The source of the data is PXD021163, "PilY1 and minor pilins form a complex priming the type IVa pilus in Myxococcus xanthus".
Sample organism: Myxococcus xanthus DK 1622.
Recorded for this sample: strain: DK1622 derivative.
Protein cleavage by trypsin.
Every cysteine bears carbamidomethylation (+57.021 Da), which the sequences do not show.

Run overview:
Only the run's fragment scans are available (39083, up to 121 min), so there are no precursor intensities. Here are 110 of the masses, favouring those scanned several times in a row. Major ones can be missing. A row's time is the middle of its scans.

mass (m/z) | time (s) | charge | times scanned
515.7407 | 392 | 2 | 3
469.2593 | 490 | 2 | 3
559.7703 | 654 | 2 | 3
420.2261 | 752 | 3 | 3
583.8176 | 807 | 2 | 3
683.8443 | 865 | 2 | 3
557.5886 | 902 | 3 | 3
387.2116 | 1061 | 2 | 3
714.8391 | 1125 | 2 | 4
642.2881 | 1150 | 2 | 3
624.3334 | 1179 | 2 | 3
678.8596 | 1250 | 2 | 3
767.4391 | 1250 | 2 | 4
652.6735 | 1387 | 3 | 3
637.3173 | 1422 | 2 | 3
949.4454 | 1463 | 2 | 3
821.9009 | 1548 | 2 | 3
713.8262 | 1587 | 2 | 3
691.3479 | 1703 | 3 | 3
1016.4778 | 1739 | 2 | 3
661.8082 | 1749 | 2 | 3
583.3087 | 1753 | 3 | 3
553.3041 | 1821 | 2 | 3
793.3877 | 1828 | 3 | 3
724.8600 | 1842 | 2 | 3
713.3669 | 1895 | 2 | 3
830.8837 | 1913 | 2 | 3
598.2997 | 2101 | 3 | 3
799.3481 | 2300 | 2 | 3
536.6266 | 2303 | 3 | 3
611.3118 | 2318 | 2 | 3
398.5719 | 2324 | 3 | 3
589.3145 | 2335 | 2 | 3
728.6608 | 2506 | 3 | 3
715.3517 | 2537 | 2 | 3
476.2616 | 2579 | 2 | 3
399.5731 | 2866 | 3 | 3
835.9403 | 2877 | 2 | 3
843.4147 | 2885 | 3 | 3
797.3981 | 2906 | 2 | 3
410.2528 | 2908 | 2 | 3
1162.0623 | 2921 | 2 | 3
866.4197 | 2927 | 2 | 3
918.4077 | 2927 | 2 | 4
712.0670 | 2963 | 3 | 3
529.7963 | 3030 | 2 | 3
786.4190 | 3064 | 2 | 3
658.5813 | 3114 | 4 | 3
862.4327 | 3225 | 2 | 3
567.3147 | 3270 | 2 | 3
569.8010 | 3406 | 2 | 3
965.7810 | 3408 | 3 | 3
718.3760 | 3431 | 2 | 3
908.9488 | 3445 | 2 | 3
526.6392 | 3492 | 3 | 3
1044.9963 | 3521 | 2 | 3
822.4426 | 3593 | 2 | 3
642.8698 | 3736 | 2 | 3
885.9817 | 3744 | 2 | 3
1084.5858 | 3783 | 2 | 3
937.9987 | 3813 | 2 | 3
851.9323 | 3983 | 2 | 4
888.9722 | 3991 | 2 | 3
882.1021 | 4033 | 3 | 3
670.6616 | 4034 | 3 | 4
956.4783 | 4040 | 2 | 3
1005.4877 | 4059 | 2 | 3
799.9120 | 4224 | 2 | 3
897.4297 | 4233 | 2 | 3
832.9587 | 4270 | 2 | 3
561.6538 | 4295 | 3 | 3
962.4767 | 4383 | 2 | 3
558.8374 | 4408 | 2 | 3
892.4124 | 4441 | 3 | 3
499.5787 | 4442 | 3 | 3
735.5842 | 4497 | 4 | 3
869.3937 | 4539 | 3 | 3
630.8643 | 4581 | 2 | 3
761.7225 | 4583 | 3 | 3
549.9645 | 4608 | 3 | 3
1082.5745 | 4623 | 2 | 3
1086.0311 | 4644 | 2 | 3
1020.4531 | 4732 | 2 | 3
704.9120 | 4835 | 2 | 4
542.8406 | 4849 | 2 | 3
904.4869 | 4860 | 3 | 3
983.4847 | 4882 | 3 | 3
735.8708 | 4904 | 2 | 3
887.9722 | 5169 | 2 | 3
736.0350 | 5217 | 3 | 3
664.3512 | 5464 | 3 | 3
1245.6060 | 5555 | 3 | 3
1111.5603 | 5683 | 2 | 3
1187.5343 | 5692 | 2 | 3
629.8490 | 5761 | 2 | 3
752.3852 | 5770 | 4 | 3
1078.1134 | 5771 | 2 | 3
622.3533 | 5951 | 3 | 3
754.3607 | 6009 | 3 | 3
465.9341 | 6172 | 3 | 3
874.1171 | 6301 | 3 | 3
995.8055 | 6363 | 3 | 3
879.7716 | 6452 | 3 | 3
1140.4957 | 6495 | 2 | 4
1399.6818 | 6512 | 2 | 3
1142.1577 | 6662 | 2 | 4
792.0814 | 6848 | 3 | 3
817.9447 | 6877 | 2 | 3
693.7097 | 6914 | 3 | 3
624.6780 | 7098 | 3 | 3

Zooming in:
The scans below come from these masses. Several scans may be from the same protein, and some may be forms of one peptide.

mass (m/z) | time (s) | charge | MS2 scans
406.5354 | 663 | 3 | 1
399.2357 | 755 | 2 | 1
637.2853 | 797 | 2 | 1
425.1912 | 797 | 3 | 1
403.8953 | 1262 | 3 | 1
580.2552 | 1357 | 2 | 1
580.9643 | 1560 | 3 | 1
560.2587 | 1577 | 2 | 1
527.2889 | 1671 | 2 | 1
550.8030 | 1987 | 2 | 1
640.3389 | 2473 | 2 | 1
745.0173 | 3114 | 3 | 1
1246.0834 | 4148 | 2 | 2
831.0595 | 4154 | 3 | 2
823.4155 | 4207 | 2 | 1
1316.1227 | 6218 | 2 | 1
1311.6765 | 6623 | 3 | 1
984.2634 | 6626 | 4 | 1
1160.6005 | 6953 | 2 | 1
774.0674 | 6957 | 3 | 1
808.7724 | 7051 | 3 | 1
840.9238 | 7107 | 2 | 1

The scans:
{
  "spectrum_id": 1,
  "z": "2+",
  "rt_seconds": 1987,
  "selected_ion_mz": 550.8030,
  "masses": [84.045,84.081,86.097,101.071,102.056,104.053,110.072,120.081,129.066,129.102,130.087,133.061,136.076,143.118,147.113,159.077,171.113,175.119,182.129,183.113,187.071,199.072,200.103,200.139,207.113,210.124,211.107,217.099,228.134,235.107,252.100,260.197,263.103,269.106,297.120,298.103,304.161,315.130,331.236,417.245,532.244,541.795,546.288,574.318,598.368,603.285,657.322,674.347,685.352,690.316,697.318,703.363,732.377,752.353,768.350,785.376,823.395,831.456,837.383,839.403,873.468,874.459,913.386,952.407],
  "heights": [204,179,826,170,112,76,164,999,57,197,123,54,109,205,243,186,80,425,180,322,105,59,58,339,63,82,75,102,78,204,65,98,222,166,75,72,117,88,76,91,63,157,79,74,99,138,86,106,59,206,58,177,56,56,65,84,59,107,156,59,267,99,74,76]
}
Rank 1: QVGLENEALK
Chance of being right: 0.99
Protein: Kynurenine 3-monooxygenase (kmo, Q1DDU6)
Identified fragments:
| m/z | ion |
|---|---|
| 147.113 | y1 |
| 260.197 | y2 |
| 331.236 | y3 |
| 574.318 | y5 |
| 703.363 | y6 |
| 873.468 | y8 |
| 228.134 | b2 |
| 129.102 | y1-H2O |
| 130.087 | y1-NH3 |
| 685.352 | y6-H2O |
| 210.124 | b2-H2O |
| 211.107 | b2-NH3 |
| 752.353 | b7-H2O |
| 823.395 | b8-H2O |
| 101.071 | a1 |
| 200.139 | a2 |
| 541.795 | prec-H2O^2+ |
| 297.120 | internal NEA-H2O |
| 315.130 | internal NEA |
| 84.045 | immonium E-H2O |
| 84.081 | immonium K-NH3 |
| 86.097 | immonium L/I |
| 102.056 | immonium E |

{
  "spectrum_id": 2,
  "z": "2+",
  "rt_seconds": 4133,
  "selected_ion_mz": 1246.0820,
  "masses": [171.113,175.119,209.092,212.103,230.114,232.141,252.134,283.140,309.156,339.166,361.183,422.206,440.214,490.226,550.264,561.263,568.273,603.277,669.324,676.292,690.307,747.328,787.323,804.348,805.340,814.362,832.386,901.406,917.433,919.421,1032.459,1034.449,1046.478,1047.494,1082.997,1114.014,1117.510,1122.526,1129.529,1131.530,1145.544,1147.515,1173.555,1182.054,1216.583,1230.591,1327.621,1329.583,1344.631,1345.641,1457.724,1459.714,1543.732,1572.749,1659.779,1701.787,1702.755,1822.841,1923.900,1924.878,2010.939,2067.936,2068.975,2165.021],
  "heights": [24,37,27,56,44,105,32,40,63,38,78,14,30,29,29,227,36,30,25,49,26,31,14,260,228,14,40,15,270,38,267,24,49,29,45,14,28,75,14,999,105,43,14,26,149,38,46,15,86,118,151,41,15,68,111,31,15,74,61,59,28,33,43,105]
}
Rank 1: GATPPGSTYSDLQAIDIGADAEEGR
Chance of being right: 0.99
Protein: Cytochrome c oxidase, subunit IV (MXAN_6089, Q1CZE9)
Identified fragments:
| m/z | ion |
|---|---|
| 175.119 | y1 |
| 232.141 | y2 |
| 361.183 | y3 |
| 490.226 | y4 |
| 561.263 | y5 |
| 676.292 | y6 |
| 747.328 | y7 |
| 804.348 | y8 |
| 917.433 | y9 |
| 1032.459 | y10 |
| 1145.544 | y11 |
| 1216.583 | y12 |
| 1344.631 | y13 |
| 1457.724 | y14 |
| 1572.749 | y15 |
| 1659.779 | y16 |
| 1822.841 | y17 |
| 1923.900 | y18 |
| 2010.939 | y19 |
| 2067.936 | y20 |
| 2165.021 | y21 |
| 1082.997 | y21^2+ |
| 1131.530 | y22^2+ |
| 1182.054 | y23^2+ |
| 230.114 | b3 |
| 568.273 | b7 |
| 669.324 | b8 |
| 832.386 | b9 |
| 919.421 | b10 |
| 1034.449 | b11 |
| 1459.714 | b15 |
| 787.323 | y8-NH3 |
| 1327.621 | y13-NH3 |
| 1122.526 | y22-H2O^2+ |
| 212.103 | b3-H2O |
| 309.156 | b4-H2O |
| 550.264 | b7-H2O |
| 901.406 | b10-H2O |
| 1329.583 | b14-NH3 |
| 171.113 | internal IG |
| 252.134 | internal PPG |
| 339.166 | internal PPGS |
| 440.214 | internal PPGST |
| 603.277 | internal PPGSTY |
| 1345.641 | y13 M+1 |

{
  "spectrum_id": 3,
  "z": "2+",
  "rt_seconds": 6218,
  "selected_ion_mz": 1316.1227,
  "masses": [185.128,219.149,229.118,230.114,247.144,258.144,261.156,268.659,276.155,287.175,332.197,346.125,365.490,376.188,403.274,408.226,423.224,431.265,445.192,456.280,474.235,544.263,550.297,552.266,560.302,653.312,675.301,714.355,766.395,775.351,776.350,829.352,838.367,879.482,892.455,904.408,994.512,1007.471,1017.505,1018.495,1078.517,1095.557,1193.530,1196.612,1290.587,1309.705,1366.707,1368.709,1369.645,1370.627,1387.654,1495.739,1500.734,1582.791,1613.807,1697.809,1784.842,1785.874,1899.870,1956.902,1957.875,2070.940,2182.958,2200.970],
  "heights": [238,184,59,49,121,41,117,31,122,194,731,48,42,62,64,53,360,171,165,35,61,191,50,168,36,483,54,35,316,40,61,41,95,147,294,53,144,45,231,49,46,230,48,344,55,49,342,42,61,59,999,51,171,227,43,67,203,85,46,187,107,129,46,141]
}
Rank 1: unassigned

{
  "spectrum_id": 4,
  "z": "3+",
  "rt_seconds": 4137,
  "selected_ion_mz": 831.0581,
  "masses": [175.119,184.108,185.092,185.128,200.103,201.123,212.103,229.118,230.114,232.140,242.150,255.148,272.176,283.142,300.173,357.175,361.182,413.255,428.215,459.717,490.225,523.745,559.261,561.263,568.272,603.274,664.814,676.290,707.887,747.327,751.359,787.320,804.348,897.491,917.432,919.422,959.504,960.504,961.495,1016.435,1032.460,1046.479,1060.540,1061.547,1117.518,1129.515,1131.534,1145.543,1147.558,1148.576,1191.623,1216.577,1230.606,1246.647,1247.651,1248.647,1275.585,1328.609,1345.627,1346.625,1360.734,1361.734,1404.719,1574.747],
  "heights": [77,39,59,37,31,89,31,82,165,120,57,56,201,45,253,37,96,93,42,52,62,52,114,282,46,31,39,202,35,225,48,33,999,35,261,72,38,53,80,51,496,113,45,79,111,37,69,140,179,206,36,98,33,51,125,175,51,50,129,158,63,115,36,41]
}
The same neutral mass as scan 2, at another charge and at about the same time. Shared peaks include that scan's y6, y7, y8, y9, y10, y11, y12 and y22^2+.
Rank 1: GATPPGSTYSDLQAIDIGADAEEGR
Chance of being right: 0.99
Protein: Cytochrome c oxidase, subunit IV (MXAN_6089, Q1CZE9)
Identified fragments:
| m/z | ion |
|---|---|
| 175.119 | y1 |
| 232.140 | y2 |
| 361.182 | y3 |
| 490.225 | y4 |
| 561.263 | y5 |
| 676.290 | y6 |
| 747.327 | y7 |
| 804.348 | y8 |
| 917.432 | y9 |
| 1032.460 | y10 |
| 1145.543 | y11 |
| 1216.577 | y12 |
| 1131.534 | y22^2+ |
| 230.114 | b3 |
| 568.272 | b7 |
| 919.422 | b10 |
| 1275.585 | b13 |
| 1346.625 | b14 |
| 1574.747 | b16 |
| 787.320 | y8-NH3 |
| 212.103 | b3-H2O |
| 1016.435 | b11-H2O |
| 1129.515 | b12-H2O |
| 1328.609 | b14-H2O |
| 185.128 | internal AI |
| 200.103 | internal QA |
| 201.123 | internal DL-CO |
| 229.118 | internal DL |
| 242.150 | internal LQ |
| 357.175 | internal DLQ |
| 428.215 | internal DLQA |
| 603.274 | internal PPGSTY |

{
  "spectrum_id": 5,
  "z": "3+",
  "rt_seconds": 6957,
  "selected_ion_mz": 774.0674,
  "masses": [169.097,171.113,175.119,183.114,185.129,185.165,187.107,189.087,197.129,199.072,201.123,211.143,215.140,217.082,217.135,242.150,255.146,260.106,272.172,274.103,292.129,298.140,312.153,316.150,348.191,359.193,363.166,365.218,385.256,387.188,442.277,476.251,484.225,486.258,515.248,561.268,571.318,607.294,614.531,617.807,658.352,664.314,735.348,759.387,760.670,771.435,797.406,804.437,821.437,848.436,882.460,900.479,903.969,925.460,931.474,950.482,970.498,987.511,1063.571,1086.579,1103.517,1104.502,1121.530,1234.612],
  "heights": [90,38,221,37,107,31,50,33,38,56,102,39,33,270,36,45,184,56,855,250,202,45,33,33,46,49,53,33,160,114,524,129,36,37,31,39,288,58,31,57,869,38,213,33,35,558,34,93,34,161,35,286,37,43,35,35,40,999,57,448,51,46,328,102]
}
Rank 1: LAYQMGALTDGIVSELSEGLPR
Chance of being right: 0.99
Protein: Kynurenine 3-monooxygenase (kmo, Q1DDU6)
Identified fragments:
| m/z | ion |
|---|---|
| 175.119 | y1 |
| 272.172 | y2 |
| 385.256 | y3 |
| 442.277 | y4 |
| 571.318 | y5 |
| 658.352 | y6 |
| 771.435 | y7 |
| 900.479 | y8 |
| 987.511 | y9 |
| 1086.579 | y10 |
| 185.129 | b2 |
| 348.191 | b3 |
| 476.251 | b4 |
| 607.294 | b5 |
| 664.314 | b6 |
| 735.348 | b7 |
| 848.436 | b8 |
| 1121.530 | b11 |
| 1234.612 | b12 |
| 255.146 | y2-NH3 |
| 882.460 | y8-H2O |
| 931.474 | b9-H2O |
| 1103.517 | b11-H2O |
| 1104.502 | b11-NH3 |
| 169.097 | internal VS-H2O |
| 171.113 | internal GI |
| 183.114 | internal LS-H2O |
| 187.107 | internal VS |
| 189.087 | internal TD-CO |
| 197.129 | internal LT-H2O |
| 199.072 | internal TD-H2O |
| 201.123 | internal LS |
| 211.143 | internal LP |
| 215.140 | internal LT |
| 217.082 | internal TD |
| 242.150 | internal GAL |
| 260.106 | internal QM |
| 292.129 | internal YQ |
| 298.140 | internal VSE-H2O |
| 316.150 | internal VSE |
| 363.166 | internal AYQ |
Probable co-eluting peptide: SADLVIEAVFEDLK (2+), giving b3 274.103, b4 387.188, b5 486.258, y7 821.437, y8 950.482, y9 1063.571

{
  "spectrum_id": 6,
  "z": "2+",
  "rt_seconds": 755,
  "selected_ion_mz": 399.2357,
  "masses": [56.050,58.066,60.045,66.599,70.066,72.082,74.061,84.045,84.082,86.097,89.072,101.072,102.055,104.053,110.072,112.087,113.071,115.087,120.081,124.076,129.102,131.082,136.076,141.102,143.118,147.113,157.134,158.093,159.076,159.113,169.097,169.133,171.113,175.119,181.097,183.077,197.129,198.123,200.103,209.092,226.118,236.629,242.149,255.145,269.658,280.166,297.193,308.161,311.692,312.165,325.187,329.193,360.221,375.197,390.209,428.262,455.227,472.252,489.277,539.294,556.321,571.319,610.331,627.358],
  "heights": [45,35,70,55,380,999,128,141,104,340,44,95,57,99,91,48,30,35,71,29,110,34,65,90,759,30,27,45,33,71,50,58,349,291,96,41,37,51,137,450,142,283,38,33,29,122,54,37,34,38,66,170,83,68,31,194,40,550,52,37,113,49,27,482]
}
Rank 1: AVAQVGPR
Chance of being right: 0.99
Protein: Chemotaxis protein CheW (MXAN_6963, Q1CWZ5)
Identified fragments:
| m/z | ion |
|---|---|
| 175.119 | y1 |
| 329.193 | y3 |
| 428.262 | y4 |
| 556.321 | y5 |
| 627.358 | y6 |
| 171.113 | b2 |
| 242.149 | b3 |
| 158.093 | y1-NH3 |
| 255.145 | y2-NH3 |
| 312.165 | y3-NH3 |
| 539.294 | y5-NH3 |
| 610.331 | y6-NH3 |
| 143.118 | a2 |
| 200.103 | internal AQ |
| 70.066 | immonium P |
| 72.082 | immonium V |
| 84.045 | immonium Q-NH3 |
| 101.072 | immonium Q |
| 112.087 | immonium R-NH3 |

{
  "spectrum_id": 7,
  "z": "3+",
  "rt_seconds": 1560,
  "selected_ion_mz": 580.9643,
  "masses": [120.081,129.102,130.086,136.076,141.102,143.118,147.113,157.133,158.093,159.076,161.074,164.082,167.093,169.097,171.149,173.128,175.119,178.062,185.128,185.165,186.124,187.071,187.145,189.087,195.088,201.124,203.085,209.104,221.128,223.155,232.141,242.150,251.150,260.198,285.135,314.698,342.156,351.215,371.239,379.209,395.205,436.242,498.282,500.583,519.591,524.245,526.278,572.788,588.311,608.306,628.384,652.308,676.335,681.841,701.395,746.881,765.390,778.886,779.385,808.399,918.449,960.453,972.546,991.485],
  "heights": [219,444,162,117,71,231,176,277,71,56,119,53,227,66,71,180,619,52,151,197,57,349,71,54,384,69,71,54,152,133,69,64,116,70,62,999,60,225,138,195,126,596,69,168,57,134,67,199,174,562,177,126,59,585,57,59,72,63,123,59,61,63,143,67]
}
Rank 1: ALGHFASADGADTRPVR
Chance of being right: 0.99
Protein: Protein nucleotidyltransferase YdiU (ydiU, Q1DDZ9)
Identified fragments:
| m/z | ion |
|---|---|
| 175.119 | y1 |
| 371.239 | y3 |
| 186.124 | y3^2+ |
| 628.384 | y5 |
| 314.698 | y5^2+ |
| 436.242 | y8^2+ |
| 572.788 | y11^2+ |
| 608.306 | y12^2+ |
| 681.841 | y13^2+ |
| 500.583 | y14^3+ |
| 778.886 | y15^2+ |
| 519.591 | y15^3+ |
| 185.128 | b2 |
| 242.150 | b3 |
| 379.209 | b4 |
| 526.278 | b5 |
| 158.093 | y1-NH3 |
| 157.133 | a2 |
| 351.215 | a4 |
| 498.282 | a5 |
| 159.076 | internal AS |
| 167.093 | internal GH-CO |
| 187.071 | internal AD |
| 195.088 | internal GH |
| 285.135 | internal HF |
| 342.156 | internal GHF |
| 120.081 | immonium F |

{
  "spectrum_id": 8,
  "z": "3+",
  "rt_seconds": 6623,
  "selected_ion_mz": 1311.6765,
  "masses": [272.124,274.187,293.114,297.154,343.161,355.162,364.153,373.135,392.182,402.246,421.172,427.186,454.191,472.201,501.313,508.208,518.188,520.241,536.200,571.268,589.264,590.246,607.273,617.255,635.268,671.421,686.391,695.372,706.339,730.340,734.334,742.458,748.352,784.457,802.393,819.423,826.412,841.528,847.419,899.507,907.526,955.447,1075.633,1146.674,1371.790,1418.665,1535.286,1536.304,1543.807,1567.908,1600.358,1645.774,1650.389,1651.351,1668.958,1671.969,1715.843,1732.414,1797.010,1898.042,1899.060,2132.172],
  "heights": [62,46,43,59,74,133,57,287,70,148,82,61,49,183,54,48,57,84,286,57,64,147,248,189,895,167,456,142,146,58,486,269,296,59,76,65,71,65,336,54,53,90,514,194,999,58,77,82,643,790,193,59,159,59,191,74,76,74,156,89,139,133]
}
Rank 1: VDGAEYVLPAADVLQMESFTGATPVPGAAPHVAGLVQVR
Chance of being right: 0.99
Protein: Chemotaxis protein CheW (MXAN_6963, Q1CWZ5)
Identified fragments:
| m/z | ion |
|---|---|
| 274.187 | y2 |
| 402.246 | y3 |
| 501.313 | y4 |
| 671.421 | y6 |
| 742.458 | y7 |
| 841.528 | y8 |
| 1075.633 | y10 |
| 1146.674 | y11 |
| 1371.790 | y14 |
| 686.391 | y14^2+ |
| 1567.908 | y16 |
| 784.457 | y16^2+ |
| 1668.958 | y17 |
| 1797.010 | y19 |
| 1898.042 | y20 |
| 2132.172 | y22 |
| 1543.807 | y31^2+ |
| 1600.358 | y32^2+ |
| 272.124 | b3 |
| 343.161 | b4 |
| 472.201 | b5 |
| 635.268 | b6 |
| 734.334 | b7 |
| 847.419 | b8 |
| 1535.286 | y31-NH3^2+ |
| 454.191 | b5-H2O |
| 617.255 | b6-H2O |
| 607.273 | a6 |
| 706.339 | a7 |
| 819.423 | a8 |
| 293.114 | internal EY |
| 297.154 | internal PGAA |
| 355.162 | internal PAAD |
| 364.153 | internal AEY |
| 373.135 | internal DGAE |
| 392.182 | internal EYV |
| 421.172 | internal GAEY |
| 1899.060 | y20 M+1 |

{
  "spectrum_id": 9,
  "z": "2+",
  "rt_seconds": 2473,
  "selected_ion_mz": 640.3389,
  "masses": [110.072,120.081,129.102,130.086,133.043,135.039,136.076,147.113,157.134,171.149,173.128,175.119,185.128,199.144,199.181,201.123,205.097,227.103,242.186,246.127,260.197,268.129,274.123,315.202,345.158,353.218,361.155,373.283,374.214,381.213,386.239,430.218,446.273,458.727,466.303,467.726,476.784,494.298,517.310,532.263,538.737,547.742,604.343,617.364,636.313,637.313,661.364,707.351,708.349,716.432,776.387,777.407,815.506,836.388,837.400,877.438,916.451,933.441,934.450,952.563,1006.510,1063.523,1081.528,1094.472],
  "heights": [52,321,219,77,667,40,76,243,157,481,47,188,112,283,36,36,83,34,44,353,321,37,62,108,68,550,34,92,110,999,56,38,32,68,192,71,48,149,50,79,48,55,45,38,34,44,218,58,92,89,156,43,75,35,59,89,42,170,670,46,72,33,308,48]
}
Rank 1: VVFGTDGSASAIR
Chance of being right: 0.99
Protein: Kynurenine 3-monooxygenase (kmo, Q1DDU6)
Identified fragments:
| m/z | ion |
|---|---|
| 175.119 | y1 |
| 446.273 | y4 |
| 517.310 | y5 |
| 604.343 | y6 |
| 661.364 | y7 |
| 776.387 | y8 |
| 877.438 | y9 |
| 1081.528 | y11 |
| 199.144 | b2 |
| 430.218 | y9-H2O^2+ |
| 916.451 | y10-H2O |
| 458.727 | y10-H2O^2+ |
| 1063.523 | y11-H2O |
| 532.263 | y11-H2O^2+ |
| 171.149 | a2 |
| 120.081 | immonium F |

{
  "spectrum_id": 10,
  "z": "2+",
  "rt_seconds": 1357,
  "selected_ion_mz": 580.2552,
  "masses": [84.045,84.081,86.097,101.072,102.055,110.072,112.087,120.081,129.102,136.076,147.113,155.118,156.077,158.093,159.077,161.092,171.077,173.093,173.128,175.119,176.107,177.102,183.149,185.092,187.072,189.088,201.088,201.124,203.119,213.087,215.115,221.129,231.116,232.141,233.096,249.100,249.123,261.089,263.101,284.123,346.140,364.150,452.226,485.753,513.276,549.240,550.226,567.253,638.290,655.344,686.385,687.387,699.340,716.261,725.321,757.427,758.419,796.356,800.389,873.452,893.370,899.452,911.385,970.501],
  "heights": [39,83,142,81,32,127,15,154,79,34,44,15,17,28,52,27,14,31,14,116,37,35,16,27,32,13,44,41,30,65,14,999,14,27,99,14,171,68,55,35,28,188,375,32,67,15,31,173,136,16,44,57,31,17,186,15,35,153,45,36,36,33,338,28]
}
Rank 1: TFSADADGYGR
Chance of being right: 0.99
Protein: Short-chain dehydrogenase/reductase SDR (iso5, A0A7U3MY94)
Identified fragments:
| m/z | ion |
|---|---|
| 175.119 | y1 |
| 232.141 | y2 |
| 452.226 | y4 |
| 567.253 | y5 |
| 638.290 | y6 |
| 911.385 | y9 |
| 249.123 | b2 |
| 158.093 | y1-NH3 |
| 215.115 | y2-NH3 |
| 549.240 | y5-H2O |
| 550.226 | y5-NH3 |
| 893.370 | y9-H2O |
| 231.116 | b2-H2O |
| 221.129 | a2 |
| 159.077 | internal SA |
| 187.072 | internal AD |
| 112.087 | immonium R-NH3 |
| 120.081 | immonium F |
| 136.076 | immonium Y |

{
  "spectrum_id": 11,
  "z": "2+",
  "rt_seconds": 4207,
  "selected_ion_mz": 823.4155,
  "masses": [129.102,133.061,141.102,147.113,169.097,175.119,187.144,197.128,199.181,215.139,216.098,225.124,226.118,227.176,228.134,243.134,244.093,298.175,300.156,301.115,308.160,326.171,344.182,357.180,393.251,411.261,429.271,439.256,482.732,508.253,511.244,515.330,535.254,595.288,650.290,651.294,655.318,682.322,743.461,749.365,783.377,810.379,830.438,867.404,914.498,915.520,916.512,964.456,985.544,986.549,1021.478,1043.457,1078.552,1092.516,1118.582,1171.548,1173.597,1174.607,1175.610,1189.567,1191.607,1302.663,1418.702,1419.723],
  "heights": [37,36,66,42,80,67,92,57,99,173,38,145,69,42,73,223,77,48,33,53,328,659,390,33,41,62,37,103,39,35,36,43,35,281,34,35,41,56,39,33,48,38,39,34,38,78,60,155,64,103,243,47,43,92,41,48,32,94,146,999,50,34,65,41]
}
Rank 1: ELTIPAGPGGAFQMEK
Chance of being right: 0.99
Protein: Kynurenine 3-monooxygenase (kmo, Q1DDU6)
Identified fragments:
| m/z | ion |
|---|---|
| 147.113 | y1 |
| 535.254 | y4 |
| 682.322 | y5 |
| 810.379 | y7 |
| 867.404 | y8 |
| 964.456 | y9 |
| 482.732 | y9^2+ |
| 1021.478 | y10 |
| 511.244 | y10^2+ |
| 1092.516 | y11 |
| 1189.567 | y12 |
| 595.288 | y12^2+ |
| 1302.663 | y13 |
| 243.134 | b2 |
| 344.182 | b3 |
| 129.102 | y1-H2O |
| 1171.548 | y12-H2O |
| 225.124 | b2-H2O |
| 326.171 | b3-H2O |
| 439.256 | b4-H2O |
| 215.139 | a2 |
| 141.102 | internal PA-CO |
| 169.097 | internal PA |
| 226.118 | internal PAG |

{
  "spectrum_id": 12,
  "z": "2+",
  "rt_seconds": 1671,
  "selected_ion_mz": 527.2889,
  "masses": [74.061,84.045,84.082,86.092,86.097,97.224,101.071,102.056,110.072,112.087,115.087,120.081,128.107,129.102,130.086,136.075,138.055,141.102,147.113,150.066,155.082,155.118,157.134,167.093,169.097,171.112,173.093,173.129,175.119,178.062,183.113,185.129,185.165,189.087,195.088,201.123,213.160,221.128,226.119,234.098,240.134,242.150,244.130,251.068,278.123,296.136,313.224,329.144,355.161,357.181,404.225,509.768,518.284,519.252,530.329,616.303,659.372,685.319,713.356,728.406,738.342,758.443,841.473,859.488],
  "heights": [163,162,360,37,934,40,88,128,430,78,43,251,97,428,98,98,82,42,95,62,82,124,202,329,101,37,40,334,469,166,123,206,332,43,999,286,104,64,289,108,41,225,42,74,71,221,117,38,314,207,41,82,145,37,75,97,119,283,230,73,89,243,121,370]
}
Rank 1: GHTVELLER
Chance of being right: 0.99
Protein: Kynurenine 3-monooxygenase (kmo, Q1DDU6)
Identified fragments:
| m/z | ion |
|---|---|
| 175.119 | y1 |
| 530.329 | y4 |
| 659.372 | y5 |
| 758.443 | y6 |
| 859.488 | y7 |
| 195.088 | b2 |
| 296.136 | b3 |
| 841.473 | y7-H2O |
| 278.123 | b3-H2O |
| 167.093 | a2 |
| 518.284 | prec-H2O^2+ |
| 74.061 | immonium T |
| 84.045 | immonium E-H2O |
| 86.097 | immonium L/I |
| 102.056 | immonium E |
| 110.072 | immonium H |
| 112.087 | immonium R-NH3 |

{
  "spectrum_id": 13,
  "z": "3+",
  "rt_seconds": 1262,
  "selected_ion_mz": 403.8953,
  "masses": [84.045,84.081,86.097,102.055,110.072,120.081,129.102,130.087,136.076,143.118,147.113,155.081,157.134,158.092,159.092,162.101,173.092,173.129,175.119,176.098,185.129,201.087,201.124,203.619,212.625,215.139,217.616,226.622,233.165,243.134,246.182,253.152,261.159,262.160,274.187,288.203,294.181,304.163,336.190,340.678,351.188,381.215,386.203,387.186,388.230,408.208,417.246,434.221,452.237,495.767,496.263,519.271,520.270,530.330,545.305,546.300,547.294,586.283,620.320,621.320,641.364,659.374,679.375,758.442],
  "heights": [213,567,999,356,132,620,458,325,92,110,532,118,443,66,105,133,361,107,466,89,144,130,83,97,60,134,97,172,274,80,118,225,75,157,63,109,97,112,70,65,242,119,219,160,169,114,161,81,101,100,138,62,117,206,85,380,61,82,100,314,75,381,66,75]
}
Against scan 12, the neutral mass is about 156.10 Da heavier. Recurring here: that scan's y1, y4, y5 and y6. Shifted by that mass: scan 12's b2 to 351.188 (b3 here), b3 to 452.237 (b4 here).
Rank 1: RGHTVELLER
Chance of being right: 0.99
Protein: Kynurenine 3-monooxygenase (kmo, Q1DDU6)
Identified fragments:
| m/z | ion |
|---|---|
| 175.119 | y1 |
| 304.163 | y2 |
| 417.246 | y3 |
| 530.330 | y4 |
| 659.374 | y5 |
| 758.442 | y6 |
| 351.188 | b3 |
| 176.098 | b3^2+ |
| 452.237 | b4 |
| 226.622 | b4^2+ |
| 340.678 | b6^2+ |
| 158.092 | y1-NH3 |
| 641.364 | y5-H2O |
| 217.616 | b4-H2O^2+ |
| 84.045 | immonium E-H2O |
| 86.097 | immonium L/I |
| 102.055 | immonium E |
| 110.072 | immonium H |

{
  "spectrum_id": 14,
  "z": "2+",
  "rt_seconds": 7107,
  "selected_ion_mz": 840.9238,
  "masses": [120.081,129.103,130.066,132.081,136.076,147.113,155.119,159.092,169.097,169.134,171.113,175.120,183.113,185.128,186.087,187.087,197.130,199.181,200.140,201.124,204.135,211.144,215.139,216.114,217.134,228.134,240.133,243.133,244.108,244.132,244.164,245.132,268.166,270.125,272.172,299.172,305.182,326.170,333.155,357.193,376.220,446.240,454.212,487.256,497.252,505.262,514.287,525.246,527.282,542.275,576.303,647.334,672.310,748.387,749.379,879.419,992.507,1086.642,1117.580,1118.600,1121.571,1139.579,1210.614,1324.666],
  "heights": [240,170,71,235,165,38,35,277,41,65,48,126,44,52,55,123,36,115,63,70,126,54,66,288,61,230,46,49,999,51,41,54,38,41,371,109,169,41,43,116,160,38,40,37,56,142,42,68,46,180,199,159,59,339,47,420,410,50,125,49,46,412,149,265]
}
Rank 1: GWLNAFLMTAAEATGK
Chance of being right: 0.99
Protein: Kynurenine 3-monooxygenase (kmo, Q1DDU6)
Identified fragments:
| m/z | ion |
|---|---|
| 147.113 | y1 |
| 204.135 | y2 |
| 305.182 | y3 |
| 376.220 | y4 |
| 505.262 | y5 |
| 576.303 | y6 |
| 647.334 | y7 |
| 748.387 | y8 |
| 879.419 | y9 |
| 992.507 | y10 |
| 1139.579 | y11 |
| 1210.614 | y12 |
| 1324.666 | y13 |
| 244.108 | b2 |
| 357.193 | b3 |
| 542.275 | b5 |
| 129.103 | y1-H2O |
| 487.256 | y5-H2O |
| 1121.571 | y11-H2O |
| 454.212 | b4-NH3 |
| 525.246 | b5-NH3 |
| 672.310 | b6-NH3 |
| 216.114 | a2 |
| 186.087 | internal NA |
| 200.140 | internal LN-CO |
| 228.134 | internal LN |
| 245.132 | internal LM |
| 299.172 | internal LNA |
| 333.155 | internal NAF |
| 446.240 | internal LNAF |
| 120.081 | immonium F |
| 159.092 | immonium W |

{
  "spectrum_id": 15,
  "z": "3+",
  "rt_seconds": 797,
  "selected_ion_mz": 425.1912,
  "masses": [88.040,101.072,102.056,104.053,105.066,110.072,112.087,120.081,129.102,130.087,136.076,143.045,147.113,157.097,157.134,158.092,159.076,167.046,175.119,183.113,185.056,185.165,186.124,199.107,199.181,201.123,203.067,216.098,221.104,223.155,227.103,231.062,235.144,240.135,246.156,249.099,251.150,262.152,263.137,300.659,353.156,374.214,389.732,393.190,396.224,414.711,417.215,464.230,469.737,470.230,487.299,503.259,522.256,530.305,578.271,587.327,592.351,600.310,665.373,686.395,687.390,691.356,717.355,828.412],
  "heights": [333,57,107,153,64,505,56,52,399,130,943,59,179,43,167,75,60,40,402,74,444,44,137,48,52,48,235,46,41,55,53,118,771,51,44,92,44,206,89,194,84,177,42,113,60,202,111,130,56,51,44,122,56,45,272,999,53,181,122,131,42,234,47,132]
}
Rank 1: DDSQHINAMSR
Chance of being right: 0.99
Protein: Kynurenine 3-monooxygenase (kmo, Q1DDU6)
Identified fragments:
| m/z | ion |
|---|---|
| 175.119 | y1 |
| 262.152 | y2 |
| 393.190 | y3 |
| 464.230 | y4 |
| 578.271 | y5 |
| 691.356 | y6 |
| 828.412 | y7 |
| 414.711 | y7^2+ |
| 522.256 | y9^2+ |
| 231.062 | b2 |
| 158.092 | y1-NH3 |
| 469.737 | y8-H2O^2+ |
| 470.230 | y8-NH3^2+ |
| 88.040 | a1 |
| 203.067 | a2 |
| 353.156 | internal SQH |
| 101.072 | immonium Q |
| 104.053 | immonium M |
| 110.072 | immonium H |
| 112.087 | immonium R-NH3 |
Probable co-eluting peptide: YVGGVQAR (2+), giving y2 246.156, b2 263.137, y3 374.214, y5 530.305, y6 587.327, y7 686.395

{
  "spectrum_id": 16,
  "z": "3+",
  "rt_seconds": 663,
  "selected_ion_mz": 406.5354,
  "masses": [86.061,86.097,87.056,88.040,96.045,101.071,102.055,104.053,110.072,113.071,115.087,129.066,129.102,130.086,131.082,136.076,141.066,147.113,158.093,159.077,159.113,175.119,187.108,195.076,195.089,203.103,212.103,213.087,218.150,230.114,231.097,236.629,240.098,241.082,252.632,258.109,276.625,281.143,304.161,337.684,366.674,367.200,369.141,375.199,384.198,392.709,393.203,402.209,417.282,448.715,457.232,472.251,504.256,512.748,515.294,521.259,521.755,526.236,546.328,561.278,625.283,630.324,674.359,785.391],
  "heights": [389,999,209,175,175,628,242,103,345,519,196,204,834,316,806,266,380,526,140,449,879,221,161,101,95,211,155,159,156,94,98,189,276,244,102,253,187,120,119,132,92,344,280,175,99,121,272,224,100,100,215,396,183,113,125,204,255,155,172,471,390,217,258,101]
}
Rank 1: GTQEQLGHGYK
Chance of being right: 0.99
Protein: Kynurenine 3-monooxygenase (kmo, Q1DDU6)
Identified fragments:
| m/z | ion |
|---|---|
| 147.113 | y1 |
| 367.200 | y3 |
| 504.256 | y4 |
| 252.632 | y4^2+ |
| 561.278 | y5 |
| 281.143 | y5^2+ |
| 674.359 | y6 |
| 337.684 | y6^2+ |
| 159.077 | b2 |
| 129.102 | y1-H2O |
| 130.086 | y1-NH3 |
| 785.391 | y7-NH3 |
| 393.203 | y7-NH3^2+ |
| 457.232 | y8-H2O^2+ |
| 521.259 | y9-H2O^2+ |
| 521.755 | y9-NH3^2+ |
| 141.066 | b2-H2O |
| 131.082 | a2 |
| 195.089 | internal GH |
| 212.103 | internal TQ-H2O |
| 230.114 | internal TQ |
| 240.098 | internal QE-H2O |
| 258.109 | internal QE |
| 86.097 | immonium L/I |
| 101.071 | immonium Q |
| 102.055 | immonium E |
| 110.072 | immonium H |
| 136.076 | immonium Y |

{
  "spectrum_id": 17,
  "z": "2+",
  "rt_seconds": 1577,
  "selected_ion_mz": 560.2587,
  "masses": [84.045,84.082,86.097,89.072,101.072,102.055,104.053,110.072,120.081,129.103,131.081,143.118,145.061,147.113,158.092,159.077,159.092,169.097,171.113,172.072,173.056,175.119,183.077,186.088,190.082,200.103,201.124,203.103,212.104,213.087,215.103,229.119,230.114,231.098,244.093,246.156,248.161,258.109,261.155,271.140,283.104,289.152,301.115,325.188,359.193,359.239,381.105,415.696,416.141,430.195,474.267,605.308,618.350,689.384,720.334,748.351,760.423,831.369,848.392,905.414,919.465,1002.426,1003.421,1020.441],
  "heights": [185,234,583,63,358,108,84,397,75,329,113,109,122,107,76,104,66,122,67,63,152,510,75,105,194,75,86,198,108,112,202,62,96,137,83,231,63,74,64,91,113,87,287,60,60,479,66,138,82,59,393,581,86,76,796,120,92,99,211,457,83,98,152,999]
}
Rank 1: unassigned

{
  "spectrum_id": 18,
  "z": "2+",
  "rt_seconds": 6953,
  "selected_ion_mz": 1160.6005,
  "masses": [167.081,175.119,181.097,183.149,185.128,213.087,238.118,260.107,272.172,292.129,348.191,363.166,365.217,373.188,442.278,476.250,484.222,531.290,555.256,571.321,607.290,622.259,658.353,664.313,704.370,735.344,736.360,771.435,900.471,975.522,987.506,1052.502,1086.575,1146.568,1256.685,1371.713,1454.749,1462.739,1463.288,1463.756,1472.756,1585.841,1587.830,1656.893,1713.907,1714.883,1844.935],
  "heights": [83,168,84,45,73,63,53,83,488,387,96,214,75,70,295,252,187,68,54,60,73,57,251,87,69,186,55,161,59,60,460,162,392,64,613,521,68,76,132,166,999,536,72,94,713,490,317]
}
Same neutral mass as scan 5, in a different charge state and at about the same time. Recurring here: scan 5's y2, y4, y5, y6, y7, y8, y9 and y10.
Rank 1: LAYQMGALTDGIVSELSEGLPR
Chance of being right: 0.99
Protein: Kynurenine 3-monooxygenase (kmo, Q1DDU6)
Identified fragments:
| m/z | ion |
|---|---|
| 175.119 | y1 |
| 272.172 | y2 |
| 442.278 | y4 |
| 571.321 | y5 |
| 658.353 | y6 |
| 771.435 | y7 |
| 900.471 | y8 |
| 987.506 | y9 |
| 1086.575 | y10 |
| 1256.685 | y12 |
| 1371.713 | y13 |
| 1472.756 | y14 |
| 1585.841 | y15 |
| 1656.893 | y16 |
| 1713.907 | y17 |
| 1844.935 | y18 |
| 185.128 | b2 |
| 348.191 | b3 |
| 476.250 | b4 |
| 607.290 | b5 |
| 664.313 | b6 |
| 735.344 | b7 |
| 1454.749 | y14-H2O |
| 260.107 | internal QM |
| 292.129 | internal YQ |
| 363.166 | internal AYQ |
| 373.188 | internal MGAL |

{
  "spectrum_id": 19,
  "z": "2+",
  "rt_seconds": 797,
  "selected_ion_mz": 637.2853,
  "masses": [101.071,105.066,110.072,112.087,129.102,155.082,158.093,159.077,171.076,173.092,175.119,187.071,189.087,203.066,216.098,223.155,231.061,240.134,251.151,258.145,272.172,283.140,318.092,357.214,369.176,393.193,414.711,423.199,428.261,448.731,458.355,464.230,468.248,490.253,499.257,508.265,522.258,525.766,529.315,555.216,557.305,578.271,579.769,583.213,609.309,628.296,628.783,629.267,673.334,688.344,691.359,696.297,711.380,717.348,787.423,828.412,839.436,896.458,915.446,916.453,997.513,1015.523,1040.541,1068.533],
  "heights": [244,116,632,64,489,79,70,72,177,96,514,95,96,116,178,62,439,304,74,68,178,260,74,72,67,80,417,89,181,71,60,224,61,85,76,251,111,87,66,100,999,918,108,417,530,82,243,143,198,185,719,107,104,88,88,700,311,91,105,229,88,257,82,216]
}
Same neutral mass as scan 15, in a different charge state and at about the same time. Shared peaks include scan 15's y1, y3, y4, y5, y6, y7, y7^2+ and y9^2+.
Rank 1: DDSQHINAMSR
Chance of being right: 0.99
Protein: Kynurenine 3-monooxygenase (kmo, Q1DDU6)
Identified fragments:
| m/z | ion |
|---|---|
| 175.119 | y1 |
| 393.193 | y3 |
| 464.230 | y4 |
| 578.271 | y5 |
| 691.359 | y6 |
| 828.412 | y7 |
| 414.711 | y7^2+ |
| 522.258 | y9^2+ |
| 579.769 | y10^2+ |
| 231.061 | b2 |
| 318.092 | b3 |
| 583.213 | b5 |
| 696.297 | b6 |
| 158.093 | y1-NH3 |
| 203.066 | a2 |
| 555.216 | a5 |
| 216.098 | internal SQ |
| 223.155 | internal HI-CO |
| 251.151 | internal HI |
| 101.071 | immonium Q |
| 110.072 | immonium H |
| 112.087 | immonium R-NH3 |

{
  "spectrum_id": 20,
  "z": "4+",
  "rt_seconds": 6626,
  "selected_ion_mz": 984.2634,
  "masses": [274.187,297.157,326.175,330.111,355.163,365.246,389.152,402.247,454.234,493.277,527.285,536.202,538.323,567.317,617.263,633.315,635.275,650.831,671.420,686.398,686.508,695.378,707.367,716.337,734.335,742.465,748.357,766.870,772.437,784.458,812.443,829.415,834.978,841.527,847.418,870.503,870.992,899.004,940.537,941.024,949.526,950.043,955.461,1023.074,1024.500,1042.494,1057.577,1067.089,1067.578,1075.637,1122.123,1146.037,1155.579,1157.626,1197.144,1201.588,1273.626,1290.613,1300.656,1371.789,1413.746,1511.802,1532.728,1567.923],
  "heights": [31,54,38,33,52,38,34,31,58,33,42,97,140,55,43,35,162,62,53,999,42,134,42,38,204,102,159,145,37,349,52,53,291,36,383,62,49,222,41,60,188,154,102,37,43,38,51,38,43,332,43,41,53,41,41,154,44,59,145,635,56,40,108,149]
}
Rank 1: VDGAEYVLPAADVLQMESFTGATPVPGAAPHVAGLVQVR at M+1
Chance of being right: 0.98
Protein: Chemotaxis protein CheW (MXAN_6963, Q1CWZ5)
Identified fragments:
| m/z | ion |
|---|---|
| 274.187 | y2 |
| 402.247 | y3 |
| 671.420 | y6 |
| 742.465 | y7 |
| 841.527 | y8 |
| 1075.637 | y10 |
| 538.323 | y10^2+ |
| 1371.789 | y14 |
| 686.398 | y14^2+ |
| 1567.923 | y16 |
| 784.458 | y16^2+ |
| 834.978 | y17^2+ |
| 870.503 | y18^2+ |
| 899.004 | y19^2+ |
| 949.526 | y20^2+ |
| 1023.074 | y21^2+ |
| 635.275 | b6 |
| 734.335 | b7 |
| 847.418 | b8 |
| 1201.588 | b12 |
| 1300.656 | b13 |
| 1413.746 | b14 |
| 940.537 | y20-H2O^2+ |
| 941.024 | y20-NH3^2+ |
| 1057.577 | y22-H2O^2+ |
| 1122.123 | y23-H2O^2+ |
| 617.263 | b6-H2O |
| 716.337 | b7-H2O |
| 829.415 | b8-H2O |
| 297.157 | internal PGAA |
| 355.163 | internal PAAD |
| 389.152 | internal QME |
| 454.234 | internal PAADV |
| 493.277 | internal PVPGAA |
| 567.317 | internal PAADVL |

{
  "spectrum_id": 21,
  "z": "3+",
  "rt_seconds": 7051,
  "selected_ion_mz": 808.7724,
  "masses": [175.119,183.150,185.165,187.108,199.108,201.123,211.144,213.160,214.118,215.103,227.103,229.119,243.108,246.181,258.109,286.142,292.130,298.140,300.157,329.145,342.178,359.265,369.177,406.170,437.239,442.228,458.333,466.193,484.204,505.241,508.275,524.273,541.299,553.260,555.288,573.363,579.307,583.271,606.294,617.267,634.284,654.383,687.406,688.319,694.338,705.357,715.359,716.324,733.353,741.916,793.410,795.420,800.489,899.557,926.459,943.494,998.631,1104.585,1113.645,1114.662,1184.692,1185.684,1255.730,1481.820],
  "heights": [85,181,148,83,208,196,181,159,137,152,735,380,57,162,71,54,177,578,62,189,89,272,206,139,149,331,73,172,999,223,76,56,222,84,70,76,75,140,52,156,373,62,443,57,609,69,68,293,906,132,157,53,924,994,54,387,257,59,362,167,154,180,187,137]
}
Rank 1: VEYQNVPLPEAADVVINDVLVK
Chance of being right: 0.99
Protein: Isoaspartyl peptidase (MXAN_1160, Q1DD53)
Identified fragments:
| m/z | ion |
|---|---|
| 246.181 | y2 |
| 359.265 | y3 |
| 458.333 | y4 |
| 573.363 | y5 |
| 687.406 | y6 |
| 800.489 | y7 |
| 899.557 | y8 |
| 998.631 | y9 |
| 1113.645 | y10 |
| 1184.692 | y11 |
| 1255.730 | y12 |
| 1481.820 | y14 |
| 229.119 | b2 |
| 634.284 | b5 |
| 733.353 | b6 |
| 943.494 | b8 |
| 716.324 | b6-NH3 |
| 926.459 | b8-NH3 |
| 201.123 | a2 |
| 705.357 | a6 |
| 183.150 | internal PL-CO |
| 185.165 | internal VI-CO |
| 187.108 | internal DV-CO |
| 199.108 | internal PE-CO |
| 211.144 | internal PL |
| 213.160 | internal VI |
| 214.118 | internal NV |
| 215.103 | internal DV |
| 227.103 | internal PE |
| 243.108 | internal QN |
| 258.109 | internal AAD |
| 286.142 | internal ADV |
| 292.130 | internal YQ |
| 298.140 | internal PEA |
| 329.145 | internal NDV |
| 342.178 | internal QNV |
| 369.177 | internal PEAA |
| 406.170 | internal YQN |
| 437.239 | internal PLPE |
| 442.228 | internal VIND |
| 484.204 | internal PEAAD |
| 505.241 | internal YQNV |
| 508.275 | internal PLPEA |
| 583.271 | internal PEAADV |

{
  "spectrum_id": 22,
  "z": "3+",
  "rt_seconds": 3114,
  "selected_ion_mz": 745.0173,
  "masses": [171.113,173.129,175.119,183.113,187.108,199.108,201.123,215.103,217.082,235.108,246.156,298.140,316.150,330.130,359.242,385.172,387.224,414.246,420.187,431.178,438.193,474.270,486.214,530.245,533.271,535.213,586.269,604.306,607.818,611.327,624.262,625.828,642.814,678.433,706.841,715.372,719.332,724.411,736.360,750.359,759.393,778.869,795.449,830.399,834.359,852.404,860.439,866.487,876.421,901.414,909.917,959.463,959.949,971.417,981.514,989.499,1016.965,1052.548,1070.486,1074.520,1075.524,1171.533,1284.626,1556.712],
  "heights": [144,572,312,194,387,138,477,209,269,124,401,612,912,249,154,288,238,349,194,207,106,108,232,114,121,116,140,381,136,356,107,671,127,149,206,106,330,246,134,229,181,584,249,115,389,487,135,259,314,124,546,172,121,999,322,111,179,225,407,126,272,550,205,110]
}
Rank 1: VTDVDFGSGALTVHDDATGEAR
Chance of being right: 0.99
Protein: Kynurenine 3-monooxygenase (kmo, Q1DDU6)
Identified fragments:
| m/z | ion |
|---|---|
| 175.119 | y1 |
| 246.156 | y2 |
| 533.271 | y5 |
| 604.306 | y6 |
| 719.332 | y7 |
| 834.359 | y8 |
| 971.417 | y9 |
| 486.214 | y9^2+ |
| 1070.486 | y10 |
| 1171.533 | y11 |
| 586.269 | y11^2+ |
| 1284.626 | y12 |
| 642.814 | y12^2+ |
| 706.841 | y14^2+ |
| 750.359 | y15^2+ |
| 778.869 | y16^2+ |
| 852.404 | y17^2+ |
| 909.917 | y18^2+ |
| 1016.965 | y20^2+ |
| 201.123 | b2 |
| 316.150 | b3 |
| 530.245 | b5 |
| 901.414 | b18^2+ |
| 183.113 | b2-H2O |
| 298.140 | b3-H2O |
| 173.129 | a2 |
| 187.108 | internal DV-CO |
| 215.103 | internal DV |
| 217.082 | internal TD |
| 330.130 | internal DVD |
| 431.178 | internal TDVD |

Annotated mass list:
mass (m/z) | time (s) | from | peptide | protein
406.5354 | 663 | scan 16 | GTQEQLGHGYK | kmo
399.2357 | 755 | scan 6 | AVAQVGPR | Chemotaxis protein CheW (Q1CWZ5)
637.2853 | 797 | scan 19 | DDSQHINAMSR | kmo
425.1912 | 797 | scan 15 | DDSQHINAMSR | kmo
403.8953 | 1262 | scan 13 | RGHTVELLER | kmo
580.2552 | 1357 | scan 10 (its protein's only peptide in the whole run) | TFSADADGYGR | iso5 (rests on one peptide)
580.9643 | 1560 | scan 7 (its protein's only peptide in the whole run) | ALGHFASADGADTRPVR | ydiU (rests on one peptide)
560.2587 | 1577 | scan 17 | not assigned | -
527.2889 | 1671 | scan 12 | GHTVELLER | kmo
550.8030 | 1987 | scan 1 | QVGLENEALK | kmo
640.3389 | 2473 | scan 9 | VVFGTDGSASAIR | kmo
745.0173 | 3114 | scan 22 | VTDVDFGSGALTVHDDATGEAR | kmo
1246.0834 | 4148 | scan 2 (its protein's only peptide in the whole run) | GATPPGSTYSDLQAIDIGADAEEGR | Cytochrome c oxidase, subunit IV (Q1CZE9) (rests on one peptide)
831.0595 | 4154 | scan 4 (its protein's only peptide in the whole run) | GATPPGSTYSDLQAIDIGADAEEGR | Cytochrome c oxidase, subunit IV (Q1CZE9) (rests on one peptide)
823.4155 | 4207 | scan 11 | ELTIPAGPGGAFQMEK | kmo
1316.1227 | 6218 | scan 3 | not assigned | -
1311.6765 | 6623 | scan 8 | VDGAEYVLPAADVLQMESFTGATPVPGAAPHVAGLVQVR | Chemotaxis protein CheW (Q1CWZ5)
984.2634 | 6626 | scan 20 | VDGAEYVLPAADVLQMESFTGATPVPGAAPHVAGLVQVR at M+1 | Chemotaxis protein CheW (Q1CWZ5)
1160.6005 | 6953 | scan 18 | LAYQMGALTDGIVSELSEGLPR | kmo
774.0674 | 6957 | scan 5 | LAYQMGALTDGIVSELSEGLPR | kmo
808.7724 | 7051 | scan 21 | VEYQNVPLPEAADVVINDVLVK | Isoaspartyl peptidase (Q1DD53)
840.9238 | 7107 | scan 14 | GWLNAFLMTAAEATGK | kmo

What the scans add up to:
- Scans 1, 5, 9, 11, 12, 13, 14, 15, 16, 18, 19 and 22: 10 peptides of Kynurenine 3-monooxygenase (kmo, Q1DDU6). These scans cover residues 28-37, 66-75, 100-126, 135-156, 162-174, 185-211 and 411-432 of its 464 residues.
- Scans 6, 8 and 20: 2 peptides of Chemotaxis protein CheW (MXAN_6963, Q1CWZ5). These scans cover residues 10-48 and 119-126 of its 148 residues.